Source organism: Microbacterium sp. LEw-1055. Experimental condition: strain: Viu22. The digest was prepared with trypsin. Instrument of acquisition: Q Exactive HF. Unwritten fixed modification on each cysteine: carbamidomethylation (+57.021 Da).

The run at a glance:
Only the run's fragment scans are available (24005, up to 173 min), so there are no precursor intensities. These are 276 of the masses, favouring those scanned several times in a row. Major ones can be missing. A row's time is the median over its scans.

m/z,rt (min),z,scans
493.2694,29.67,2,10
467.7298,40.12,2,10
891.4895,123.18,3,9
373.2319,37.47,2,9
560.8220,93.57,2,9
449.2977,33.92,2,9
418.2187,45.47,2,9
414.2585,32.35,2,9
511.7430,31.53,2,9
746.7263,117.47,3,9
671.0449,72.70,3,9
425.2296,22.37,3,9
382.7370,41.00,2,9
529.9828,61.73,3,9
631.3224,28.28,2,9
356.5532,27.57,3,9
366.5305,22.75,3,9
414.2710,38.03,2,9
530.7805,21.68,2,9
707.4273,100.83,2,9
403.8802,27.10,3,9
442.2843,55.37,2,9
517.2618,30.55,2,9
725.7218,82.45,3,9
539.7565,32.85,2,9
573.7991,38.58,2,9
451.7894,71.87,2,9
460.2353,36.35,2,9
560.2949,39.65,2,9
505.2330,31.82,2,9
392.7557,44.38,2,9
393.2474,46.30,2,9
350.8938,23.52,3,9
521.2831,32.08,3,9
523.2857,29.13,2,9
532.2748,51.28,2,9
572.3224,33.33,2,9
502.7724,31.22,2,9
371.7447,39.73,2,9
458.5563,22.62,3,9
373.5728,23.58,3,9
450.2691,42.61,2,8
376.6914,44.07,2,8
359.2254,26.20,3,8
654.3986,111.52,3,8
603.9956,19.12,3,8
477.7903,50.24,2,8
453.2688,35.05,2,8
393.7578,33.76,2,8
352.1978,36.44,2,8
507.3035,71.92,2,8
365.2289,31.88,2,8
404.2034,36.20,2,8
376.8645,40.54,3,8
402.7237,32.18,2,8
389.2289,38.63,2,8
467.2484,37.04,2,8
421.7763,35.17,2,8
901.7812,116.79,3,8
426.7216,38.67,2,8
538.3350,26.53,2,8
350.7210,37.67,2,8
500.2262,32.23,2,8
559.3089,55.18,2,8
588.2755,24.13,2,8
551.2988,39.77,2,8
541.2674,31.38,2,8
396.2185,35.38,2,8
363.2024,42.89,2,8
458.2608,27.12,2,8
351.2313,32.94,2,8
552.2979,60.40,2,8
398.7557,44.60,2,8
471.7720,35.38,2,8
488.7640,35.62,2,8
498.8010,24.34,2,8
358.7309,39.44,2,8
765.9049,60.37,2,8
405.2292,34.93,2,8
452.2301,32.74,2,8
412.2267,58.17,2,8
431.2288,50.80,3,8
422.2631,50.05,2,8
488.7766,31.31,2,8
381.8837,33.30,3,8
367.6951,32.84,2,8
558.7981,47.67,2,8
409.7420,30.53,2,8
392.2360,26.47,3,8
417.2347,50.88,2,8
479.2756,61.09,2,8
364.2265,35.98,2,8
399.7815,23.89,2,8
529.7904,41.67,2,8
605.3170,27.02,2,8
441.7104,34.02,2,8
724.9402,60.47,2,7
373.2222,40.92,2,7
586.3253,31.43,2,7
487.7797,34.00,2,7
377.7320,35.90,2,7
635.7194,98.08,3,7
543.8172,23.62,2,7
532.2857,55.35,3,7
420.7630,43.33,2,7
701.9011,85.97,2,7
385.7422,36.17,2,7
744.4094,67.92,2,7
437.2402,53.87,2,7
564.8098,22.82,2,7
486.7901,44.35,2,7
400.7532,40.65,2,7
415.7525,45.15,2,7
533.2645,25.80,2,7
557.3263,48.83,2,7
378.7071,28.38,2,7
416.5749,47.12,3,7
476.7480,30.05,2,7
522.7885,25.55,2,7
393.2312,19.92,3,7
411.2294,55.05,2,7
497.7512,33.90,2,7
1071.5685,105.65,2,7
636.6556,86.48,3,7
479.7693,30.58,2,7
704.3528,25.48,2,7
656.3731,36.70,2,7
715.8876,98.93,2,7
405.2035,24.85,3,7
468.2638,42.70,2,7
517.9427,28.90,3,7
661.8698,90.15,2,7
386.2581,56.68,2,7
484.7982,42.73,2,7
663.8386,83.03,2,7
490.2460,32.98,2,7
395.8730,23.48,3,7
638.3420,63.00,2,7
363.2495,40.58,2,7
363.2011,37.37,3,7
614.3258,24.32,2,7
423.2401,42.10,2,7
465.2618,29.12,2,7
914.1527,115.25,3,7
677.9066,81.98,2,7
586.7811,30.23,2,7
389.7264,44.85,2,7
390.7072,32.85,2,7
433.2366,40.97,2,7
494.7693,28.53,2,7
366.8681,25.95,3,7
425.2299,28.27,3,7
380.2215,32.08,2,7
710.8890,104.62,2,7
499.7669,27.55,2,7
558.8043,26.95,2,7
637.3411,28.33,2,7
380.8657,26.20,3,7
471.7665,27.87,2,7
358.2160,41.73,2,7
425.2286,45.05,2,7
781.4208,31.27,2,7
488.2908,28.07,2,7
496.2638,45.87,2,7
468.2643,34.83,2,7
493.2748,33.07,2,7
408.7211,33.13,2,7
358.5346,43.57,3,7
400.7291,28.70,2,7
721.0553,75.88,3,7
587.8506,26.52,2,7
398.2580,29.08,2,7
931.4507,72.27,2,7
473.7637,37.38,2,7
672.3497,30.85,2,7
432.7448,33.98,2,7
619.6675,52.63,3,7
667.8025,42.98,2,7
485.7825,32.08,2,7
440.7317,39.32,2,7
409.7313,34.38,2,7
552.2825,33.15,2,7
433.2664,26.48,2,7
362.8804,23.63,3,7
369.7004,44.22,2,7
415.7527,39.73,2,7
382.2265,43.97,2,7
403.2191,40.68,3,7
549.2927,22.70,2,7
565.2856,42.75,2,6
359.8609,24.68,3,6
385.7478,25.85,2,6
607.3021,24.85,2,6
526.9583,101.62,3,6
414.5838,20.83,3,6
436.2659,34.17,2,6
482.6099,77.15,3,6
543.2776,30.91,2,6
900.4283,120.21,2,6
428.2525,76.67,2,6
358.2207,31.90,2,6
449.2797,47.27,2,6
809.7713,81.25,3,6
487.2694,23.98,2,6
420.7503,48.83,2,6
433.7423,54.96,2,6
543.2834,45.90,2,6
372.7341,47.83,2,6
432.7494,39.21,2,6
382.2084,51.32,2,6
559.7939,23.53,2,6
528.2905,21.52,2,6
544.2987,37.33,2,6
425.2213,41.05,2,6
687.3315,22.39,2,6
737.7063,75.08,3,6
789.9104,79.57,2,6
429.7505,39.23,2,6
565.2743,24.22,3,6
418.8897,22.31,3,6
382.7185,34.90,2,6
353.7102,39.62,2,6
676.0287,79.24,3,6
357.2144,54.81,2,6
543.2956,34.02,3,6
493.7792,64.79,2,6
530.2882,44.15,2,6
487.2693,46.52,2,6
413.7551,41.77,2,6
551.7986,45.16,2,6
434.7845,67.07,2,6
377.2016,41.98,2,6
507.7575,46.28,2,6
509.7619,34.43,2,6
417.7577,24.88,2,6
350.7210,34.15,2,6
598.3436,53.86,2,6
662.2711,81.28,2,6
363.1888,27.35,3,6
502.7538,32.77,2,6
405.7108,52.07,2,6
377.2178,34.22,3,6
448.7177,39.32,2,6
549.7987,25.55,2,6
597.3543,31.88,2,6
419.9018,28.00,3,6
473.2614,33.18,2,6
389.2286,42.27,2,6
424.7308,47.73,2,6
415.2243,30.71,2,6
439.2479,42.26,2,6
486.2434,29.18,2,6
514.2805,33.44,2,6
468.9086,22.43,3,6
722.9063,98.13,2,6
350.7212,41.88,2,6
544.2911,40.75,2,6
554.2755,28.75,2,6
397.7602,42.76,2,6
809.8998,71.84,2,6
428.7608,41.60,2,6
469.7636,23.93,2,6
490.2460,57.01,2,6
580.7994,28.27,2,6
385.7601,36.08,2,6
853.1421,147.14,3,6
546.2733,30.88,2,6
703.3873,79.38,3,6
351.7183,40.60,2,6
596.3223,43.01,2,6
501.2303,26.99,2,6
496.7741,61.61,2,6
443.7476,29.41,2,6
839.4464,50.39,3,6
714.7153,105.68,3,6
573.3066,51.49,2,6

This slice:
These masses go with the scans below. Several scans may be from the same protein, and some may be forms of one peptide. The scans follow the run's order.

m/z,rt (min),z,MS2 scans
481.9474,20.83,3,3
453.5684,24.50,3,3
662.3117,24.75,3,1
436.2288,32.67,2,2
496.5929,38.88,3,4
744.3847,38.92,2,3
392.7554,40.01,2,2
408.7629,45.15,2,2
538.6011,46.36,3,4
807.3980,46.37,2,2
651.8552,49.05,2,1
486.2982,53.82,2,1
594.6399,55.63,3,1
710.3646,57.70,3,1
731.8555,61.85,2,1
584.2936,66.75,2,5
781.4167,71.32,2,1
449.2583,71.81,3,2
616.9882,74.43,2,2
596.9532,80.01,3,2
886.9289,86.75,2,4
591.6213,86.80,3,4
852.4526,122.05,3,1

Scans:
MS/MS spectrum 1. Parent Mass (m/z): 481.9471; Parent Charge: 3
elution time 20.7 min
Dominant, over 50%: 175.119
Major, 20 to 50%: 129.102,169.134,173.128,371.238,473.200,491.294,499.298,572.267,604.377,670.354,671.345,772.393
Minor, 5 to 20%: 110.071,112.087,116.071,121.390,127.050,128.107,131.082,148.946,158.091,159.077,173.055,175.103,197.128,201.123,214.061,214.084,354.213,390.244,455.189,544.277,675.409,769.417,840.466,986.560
Interpreted peaks:
175.119,y1
390.244,y3
491.294,y4
604.377,y5
675.409,y6
986.560,y9
201.123,b2
670.354,b6
769.417,b7
840.466,b8
158.091,y1-NH3
173.128,a2
112.087,imm(R-NH3)
Leading candidate: VTTRPDVALTSKR (very strong)
Likely also present: KGDGDVVTGDQPVR/3 at m/z 481.58, with y3 371.238, b5 473.200, y4 499.298, b6 572.267, y6 671.345, y7 772.393

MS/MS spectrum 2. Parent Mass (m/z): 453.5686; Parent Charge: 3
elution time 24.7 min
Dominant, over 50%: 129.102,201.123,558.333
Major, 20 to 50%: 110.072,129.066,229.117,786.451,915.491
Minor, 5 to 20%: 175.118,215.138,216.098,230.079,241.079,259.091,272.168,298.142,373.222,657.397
Interpreted peaks:
175.118,y1
272.168,y2
373.222,y3
558.333,y5
657.397,y6
786.451,y7
915.491,y8
216.098,b2
Leading candidate: TNDIEEVGKTPR (very strong)
From: Alanine--tRNA ligase (alaS, A0A4Y3QL16, Microbacterium testaceum)

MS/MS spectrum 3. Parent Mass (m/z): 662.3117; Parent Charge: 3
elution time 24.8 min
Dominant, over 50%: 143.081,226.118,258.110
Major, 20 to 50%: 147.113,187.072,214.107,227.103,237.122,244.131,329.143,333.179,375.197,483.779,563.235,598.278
Interpreted peaks:
147.113,y1
143.081,b2
258.110,b3
329.143,b4
Leading candidate: AADAADKAQDAASDAHETVK (weak)

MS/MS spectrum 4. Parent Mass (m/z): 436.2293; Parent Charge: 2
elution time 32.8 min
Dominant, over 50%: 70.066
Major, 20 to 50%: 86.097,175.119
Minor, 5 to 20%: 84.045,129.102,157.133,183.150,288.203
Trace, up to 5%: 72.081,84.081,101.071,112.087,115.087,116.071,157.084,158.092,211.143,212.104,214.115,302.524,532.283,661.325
Interpreted peaks:
175.119,y1
288.203,y2
532.283,y4
661.325,y5
211.143,b2
158.092,y1-NH3
183.150,a2
70.066,imm(P)
84.045,imm(E-H2O)
86.097,imm(L/I)
112.087,imm(R-NH3)
Leading candidate: PLEEDLR (strong)

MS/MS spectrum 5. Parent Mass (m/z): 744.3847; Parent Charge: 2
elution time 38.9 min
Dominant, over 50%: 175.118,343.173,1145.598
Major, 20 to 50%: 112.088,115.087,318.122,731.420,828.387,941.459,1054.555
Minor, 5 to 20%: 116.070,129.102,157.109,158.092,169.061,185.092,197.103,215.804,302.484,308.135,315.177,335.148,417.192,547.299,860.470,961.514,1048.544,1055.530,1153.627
Interpreted peaks:
175.118,y1
335.148,y2
547.299,y4
731.420,y6
860.470,y7
961.514,y8
1048.544,y9
1145.598,y10
343.173,b3
828.387,b8
941.459,b9
1054.555,b10
1153.627,b11
157.109,y1-H2O
158.092,y1-NH3
318.122,y2-NH3
417.192,y3-NH3
169.061,b2-H2O
315.177,a3
185.092,int. PS
112.088,imm(R-NH3)
Leading candidate: EGRPSTEAILVCR (very strong)
From: Polyribonucleotide nucleotidyltransferase (pnp, A0A147FAR1, Microbacterium testaceum)

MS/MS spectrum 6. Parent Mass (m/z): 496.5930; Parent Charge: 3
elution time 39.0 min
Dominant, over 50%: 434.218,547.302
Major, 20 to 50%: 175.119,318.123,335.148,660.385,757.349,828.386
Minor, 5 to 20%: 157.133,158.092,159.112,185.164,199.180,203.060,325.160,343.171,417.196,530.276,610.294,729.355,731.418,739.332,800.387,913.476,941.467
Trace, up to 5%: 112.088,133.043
The same neutral mass as scan 5, at another charge and at about the same time. Recurring here: scan 5's b3, b8, b9, y1, y2, y4 and y6.
Interpreted peaks:
175.119,y1
335.148,y2
434.218,y3
547.302,y4
660.385,y5
731.418,y6
343.171,b3
757.349,b7
828.386,b8
941.467,b9
158.092,y1-NH3
318.123,y2-NH3
417.196,y3-NH3
530.276,y4-NH3
325.160,b3-H2O
610.294,b6-H2O
739.332,b7-H2O
729.355,a7
800.387,a8
913.476,a9
112.088,imm(R-NH3)
133.043,imm(C(cam))
Leading candidate: EGRPSTEAILVCR (very strong)
From: Polyribonucleotide nucleotidyltransferase (pnp, A0A147FAR1, Microbacterium testaceum)

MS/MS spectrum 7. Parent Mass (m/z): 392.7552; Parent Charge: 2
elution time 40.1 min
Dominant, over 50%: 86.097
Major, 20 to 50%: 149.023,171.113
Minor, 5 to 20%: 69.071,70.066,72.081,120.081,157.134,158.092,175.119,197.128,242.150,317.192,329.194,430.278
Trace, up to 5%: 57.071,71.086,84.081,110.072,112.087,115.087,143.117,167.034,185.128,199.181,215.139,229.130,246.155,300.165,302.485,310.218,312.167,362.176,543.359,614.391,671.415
Interpreted peaks:
175.119,y1
246.155,y2
317.192,y3
430.278,y4
543.359,y5
614.391,y6
671.415,y7
171.113,b2
242.150,b3
158.092,y1-NH3
229.130,y2-NH3
300.165,y3-NH3
143.117,a2
157.134,int. AL-CO
185.128,int. AL
86.097,imm(L/I)
112.087,imm(R-NH3)
Leading candidate: IGALIAAR (strong)
From: D-3-phosphoglycerate dehydrogenase (NS220_18515, A0A147EN94, Microbacterium testaceum)

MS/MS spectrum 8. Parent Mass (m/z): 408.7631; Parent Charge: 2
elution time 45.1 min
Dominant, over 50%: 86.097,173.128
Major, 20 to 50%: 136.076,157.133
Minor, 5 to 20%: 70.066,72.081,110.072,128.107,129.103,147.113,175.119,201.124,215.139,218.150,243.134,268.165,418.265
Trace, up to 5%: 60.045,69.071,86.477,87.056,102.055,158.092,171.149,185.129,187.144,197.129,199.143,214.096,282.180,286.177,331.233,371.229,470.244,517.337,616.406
Interpreted peaks:
147.113,y1
218.150,y2
331.233,y3
418.265,y4
517.337,y5
616.406,y6
201.124,b2
129.103,y1-H2O
282.180,b3-H2O
60.045,a1
173.128,a2
157.133,int. LA-CO
171.149,int. VV-CO
185.129,int. LA
199.143,int. VV
268.165,int. VVS-H2O
286.177,int. VVS
371.229,int. VSLA
72.081,imm(V)
86.097,imm(L/I)
Leading candidate: SIVVSLAK (very strong)

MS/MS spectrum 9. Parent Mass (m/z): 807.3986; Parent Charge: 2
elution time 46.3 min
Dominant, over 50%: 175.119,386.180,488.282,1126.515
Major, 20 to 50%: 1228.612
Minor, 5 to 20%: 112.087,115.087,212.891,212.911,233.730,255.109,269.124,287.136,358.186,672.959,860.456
Interpreted peaks:
175.119,y1
488.282,y4
860.456,y8
1228.612,y12
386.180,b4
1126.515,b12
287.136,y2-NH3
358.186,a4
112.087,imm(R-NH3)
Leading candidate: GGDRPAAESVADAIER (strong)

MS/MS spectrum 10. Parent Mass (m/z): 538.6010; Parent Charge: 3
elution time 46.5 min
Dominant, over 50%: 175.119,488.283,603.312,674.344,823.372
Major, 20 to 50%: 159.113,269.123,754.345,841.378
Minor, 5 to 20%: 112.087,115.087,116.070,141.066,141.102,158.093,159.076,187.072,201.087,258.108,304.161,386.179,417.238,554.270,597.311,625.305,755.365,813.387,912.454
The same neutral mass as scan 9, at another charge and at about the same time. The peaks in common include scan 9's b4, y1 and y4.
Interpreted peaks:
175.119,y1
304.161,y2
488.283,y4
603.312,y5
674.344,y6
386.179,b4
554.270,b6
625.305,b7
754.345,b8
841.378,b9
158.093,y1-NH3
269.123,b6-NH3++
823.372,b9-H2O
597.311,a7
813.387,a9
159.076,int. AD-CO
187.072,int. AD
201.087,int. AE
258.108,int. ADA
112.087,imm(R-NH3)
Leading candidate: GGDRPAAESVADAIER (very strong)

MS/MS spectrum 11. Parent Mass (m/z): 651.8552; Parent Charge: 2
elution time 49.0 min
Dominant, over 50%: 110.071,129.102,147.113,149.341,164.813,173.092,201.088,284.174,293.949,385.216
Interpreted peaks:
147.113,y1
284.174,y2
385.216,y3
201.088,b2
129.102,y1-H2O
173.092,a2
110.071,imm(H)
Leading candidate: EAGTSIVFITHK (strong)

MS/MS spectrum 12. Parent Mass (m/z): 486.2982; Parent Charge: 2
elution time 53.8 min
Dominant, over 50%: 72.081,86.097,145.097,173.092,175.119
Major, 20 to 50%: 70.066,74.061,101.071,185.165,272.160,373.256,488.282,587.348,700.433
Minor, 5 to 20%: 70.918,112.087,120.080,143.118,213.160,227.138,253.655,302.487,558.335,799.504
Interpreted peaks:
175.119,y1
373.256,y3
488.282,y4
587.348,y5
700.433,y6
799.504,y7
173.092,b2
272.160,b3
74.061,a1
145.097,a2
185.165,int. VI-CO
213.160,int. VI
72.081,imm(V)
86.097,imm(L/I)
112.087,imm(R-NH3)
Leading candidate: TAVIVDVVR (very strong)

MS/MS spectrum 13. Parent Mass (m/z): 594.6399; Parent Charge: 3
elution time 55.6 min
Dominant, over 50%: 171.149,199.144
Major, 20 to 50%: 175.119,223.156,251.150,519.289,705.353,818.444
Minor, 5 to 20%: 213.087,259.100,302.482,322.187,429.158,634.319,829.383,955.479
Interpreted peaks:
175.119,y1
519.289,y5
634.319,y6
705.353,y7
818.444,y8
199.144,b2
171.149,a2
213.087,int. PD
223.156,int. HL-CO
251.150,int. HL
322.187,int. HLA
429.158,int. PDTD
Leading candidate: VVISPDTDHLADSVASR (strong)

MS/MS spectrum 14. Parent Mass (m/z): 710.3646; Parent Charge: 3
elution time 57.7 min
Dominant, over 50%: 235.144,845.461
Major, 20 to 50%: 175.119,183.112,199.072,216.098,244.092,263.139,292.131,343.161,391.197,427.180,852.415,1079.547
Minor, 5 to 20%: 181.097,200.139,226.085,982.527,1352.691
Interpreted peaks:
175.119,y1
845.461,y8
982.527,y9
263.139,b2
391.197,b3
235.144,a2
292.131,int. YQ
343.161,int. QVD
Leading candidate: VYQVDTAPTATHPNVGGFVR (strong)

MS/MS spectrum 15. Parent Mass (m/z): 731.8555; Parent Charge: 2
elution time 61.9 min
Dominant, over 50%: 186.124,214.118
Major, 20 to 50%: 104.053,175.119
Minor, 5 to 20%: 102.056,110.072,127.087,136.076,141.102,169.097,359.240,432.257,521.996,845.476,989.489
Interpreted peaks:
175.119,y1
359.240,y3
989.489,y9
214.118,b2
186.124,a2
102.056,imm(E)
104.053,imm(M)
Leading candidate: NVMQDETIGDIAR picked at isotope +1 (strong)

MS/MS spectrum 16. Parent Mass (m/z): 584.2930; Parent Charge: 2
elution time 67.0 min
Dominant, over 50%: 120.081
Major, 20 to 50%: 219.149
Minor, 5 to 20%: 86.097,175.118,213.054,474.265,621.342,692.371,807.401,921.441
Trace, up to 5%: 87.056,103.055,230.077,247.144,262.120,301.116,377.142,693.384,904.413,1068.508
Interpreted peaks:
175.118,y1
474.265,y4
692.371,y6
807.401,y7
921.441,y8
1068.508,y9
247.144,b2
904.413,y8-NH3
219.149,a2
230.077,int. ND
262.120,int. FN
301.116,int. NDA
377.142,int. FND
86.097,imm(L/I)
87.056,imm(N)
120.081,imm(F)
Leading candidate: VFNDAFGIER (very strong)
From: Glyceraldehyde-3-phosphate dehydrogenase (NS220_03895, A0A147F0M0, Microbacterium testaceum)

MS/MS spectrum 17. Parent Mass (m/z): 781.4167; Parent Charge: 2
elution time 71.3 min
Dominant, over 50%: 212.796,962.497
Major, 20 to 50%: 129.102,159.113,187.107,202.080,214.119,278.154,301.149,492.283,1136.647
Interpreted peaks:
278.154,y2
492.283,y4
962.497,y10
187.107,b2
129.102,y1-H2O
159.113,a2
202.080,int. NS
214.119,int. VN
301.149,int. SVN
Leading candidate: VSVNSLGAAGDVTIMK (strong)

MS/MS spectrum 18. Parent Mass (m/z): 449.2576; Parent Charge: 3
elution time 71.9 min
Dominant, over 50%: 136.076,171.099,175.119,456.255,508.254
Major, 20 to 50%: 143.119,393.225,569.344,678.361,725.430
Interpreted peaks:
175.119,y1
393.225,y3
508.254,y4
678.361,y6
456.255,b4
569.344,b5
725.430,b7
Leading candidate: RVEALVGLDAFR (very strong)
From: Alanine--tRNA ligase (alaS, A0A4Y3QL16, Microbacterium testaceum)

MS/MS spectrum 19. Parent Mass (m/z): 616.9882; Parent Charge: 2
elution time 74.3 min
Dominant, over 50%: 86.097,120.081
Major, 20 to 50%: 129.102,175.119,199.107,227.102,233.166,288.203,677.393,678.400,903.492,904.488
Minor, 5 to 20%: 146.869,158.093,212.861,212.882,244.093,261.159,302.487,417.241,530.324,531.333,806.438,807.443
Interpreted peaks: nothing assigned
Leading candidate: no peptide assigned

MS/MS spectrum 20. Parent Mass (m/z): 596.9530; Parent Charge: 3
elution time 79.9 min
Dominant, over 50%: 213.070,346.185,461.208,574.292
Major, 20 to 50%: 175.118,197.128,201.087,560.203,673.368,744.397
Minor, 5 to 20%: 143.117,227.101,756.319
Interpreted peaks:
175.118,y1
346.185,y3
461.208,y4
574.292,y5
744.397,y7
560.203,b5
756.319,b7-H2O
201.087,int. AE
227.101,int. PE
Leading candidate: M(+15.99)EGPEITAAEAVLDNGR (strong)
From: Polyribonucleotide nucleotidyltransferase (pnp, A0A147FAR1, Microbacterium testaceum)

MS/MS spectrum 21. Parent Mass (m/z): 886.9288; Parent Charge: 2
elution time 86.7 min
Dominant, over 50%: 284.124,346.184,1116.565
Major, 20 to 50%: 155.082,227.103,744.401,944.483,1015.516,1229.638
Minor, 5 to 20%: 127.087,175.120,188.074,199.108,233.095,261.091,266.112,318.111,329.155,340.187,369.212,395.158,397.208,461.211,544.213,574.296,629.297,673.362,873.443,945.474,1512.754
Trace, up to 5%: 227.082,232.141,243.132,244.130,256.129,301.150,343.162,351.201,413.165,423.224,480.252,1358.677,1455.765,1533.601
Against scan 20, this peptide measures about 15.99 Da lighter. Recurring here: that scan's y1, y3, y4, y5 and y7. Shifted by that mass: that scan's b5 to 544.213.
Interpreted peaks:
175.120,y1
232.141,y2
346.184,y3
461.211,y4
574.296,y5
673.362,y6
744.401,y7
873.443,y8
944.483,y9
1015.516,y10
1116.565,y11
1229.638,y12
1358.677,y13
1512.754,y15
261.091,b2
318.111,b3
544.213,b5
329.155,y3-NH3
233.095,a2
127.087,int. GP-CO
155.082,int. GP
199.108,int. PE-CO
227.103,int. PE
243.132,int. EI
244.130,int. TAA
266.112,int. EGP-H2O
284.124,int. EGP
340.187,int. PEI
343.162,int. LDN
397.208,int. GPEI
413.165,int. EGPE
Leading candidate: MEGPEITAAEAVLDNGR (very strong)
From: Polyribonucleotide nucleotidyltransferase (pnp, A0A147FAR1, Microbacterium testaceum)

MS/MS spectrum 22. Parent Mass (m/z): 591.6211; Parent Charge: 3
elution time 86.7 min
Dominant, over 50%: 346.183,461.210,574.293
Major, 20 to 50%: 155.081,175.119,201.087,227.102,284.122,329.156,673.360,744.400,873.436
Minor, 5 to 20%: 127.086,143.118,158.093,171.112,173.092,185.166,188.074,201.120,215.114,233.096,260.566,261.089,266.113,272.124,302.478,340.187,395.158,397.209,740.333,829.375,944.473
The same neutral mass as scan 21, in a different charge state and at about the same time. The peaks in common include that scan's y1, y3, y4, y5, y6, y7, y8 and y9.
Interpreted peaks:
175.119,y1
346.183,y3
461.210,y4
574.293,y5
673.360,y6
744.400,y7
873.436,y8
944.473,y9
261.089,b2
829.375,b8
158.093,y1-NH3
215.114,y2-NH3
329.156,y3-NH3
740.333,b7-H2O
233.096,a2
127.086,int. GP-CO
143.118,int. AV-CO
155.081,int. GP
171.112,int. AV
173.092,int. TA
201.087,int. AE
227.102,int. PE
266.113,int. EGP-H2O
272.124,int. AAE
284.122,int. EGP
340.187,int. PEI
397.209,int. GPEI
Leading candidate: MEGPEITAAEAVLDNGR (very strong)
From: Polyribonucleotide nucleotidyltransferase (pnp, A0A147FAR1, Microbacterium testaceum)

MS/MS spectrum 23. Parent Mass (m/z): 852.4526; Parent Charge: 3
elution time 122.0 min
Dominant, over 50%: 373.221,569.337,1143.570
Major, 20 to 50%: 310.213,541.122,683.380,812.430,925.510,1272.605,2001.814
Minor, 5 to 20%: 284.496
Interpreted peaks:
373.221,y3
569.337,y5
683.380,y6
812.430,y7
925.510,y8
1143.570,y10
1272.605,y11
310.213,int. PVI
Leading candidate: MAKPVIVATQMLESMIENPVPTR (strong)

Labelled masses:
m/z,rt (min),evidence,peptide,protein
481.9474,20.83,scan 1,VTTRPDVALTSKR,-
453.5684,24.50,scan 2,TNDIEEVGKTPR,alaS
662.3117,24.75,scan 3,AADAADKAQDAASDAHETVK (uncertain),-
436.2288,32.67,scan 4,PLEEDLR,-
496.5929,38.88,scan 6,EGRPSTEAILVCR,pnp
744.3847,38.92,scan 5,EGRPSTEAILVCR,pnp
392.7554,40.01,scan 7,IGALIAAR,D-3-phosphoglycerate dehydrogenase (A0A147EN94)
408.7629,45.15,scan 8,SIVVSLAK,-
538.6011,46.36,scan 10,GGDRPAAESVADAIER,-
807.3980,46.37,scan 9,GGDRPAAESVADAIER,-
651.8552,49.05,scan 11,EAGTSIVFITHK,-
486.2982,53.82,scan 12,TAVIVDVVR,-
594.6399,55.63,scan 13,VVISPDTDHLADSVASR,-
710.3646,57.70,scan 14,VYQVDTAPTATHPNVGGFVR,-
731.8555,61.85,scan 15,NVMQDETIGDIAR picked at isotope +1,-
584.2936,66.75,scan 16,VFNDAFGIER,Glyceraldehyde-3-phosphate dehydrogenase (A0A147F0M0)
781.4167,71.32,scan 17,VSVNSLGAAGDVTIMK,-
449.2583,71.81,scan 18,RVEALVGLDAFR,alaS
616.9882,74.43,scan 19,unlabelled,-
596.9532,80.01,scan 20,M(+15.99)EGPEITAAEAVLDNGR,pnp
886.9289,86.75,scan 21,MEGPEITAAEAVLDNGR,pnp
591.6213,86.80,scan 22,MEGPEITAAEAVLDNGR,pnp
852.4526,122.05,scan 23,MAKPVIVATQMLESMIENPVPTR,-

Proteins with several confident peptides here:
- Scans 2 and 18: 2 peptides of Alanine--tRNA ligase (alaS, A0A4Y3QL16, Microbacterium testaceum). These scans cover residues 68-79 and 703-714 of its 889 residues.
- Scans 5, 6, 20, 21 and 22: 2 peptides of Polyribonucleotide nucleotidyltransferase (pnp, A0A147FAR1, Microbacterium testaceum). These scans cover residues 1-17 and 89-101 of its 765 residues.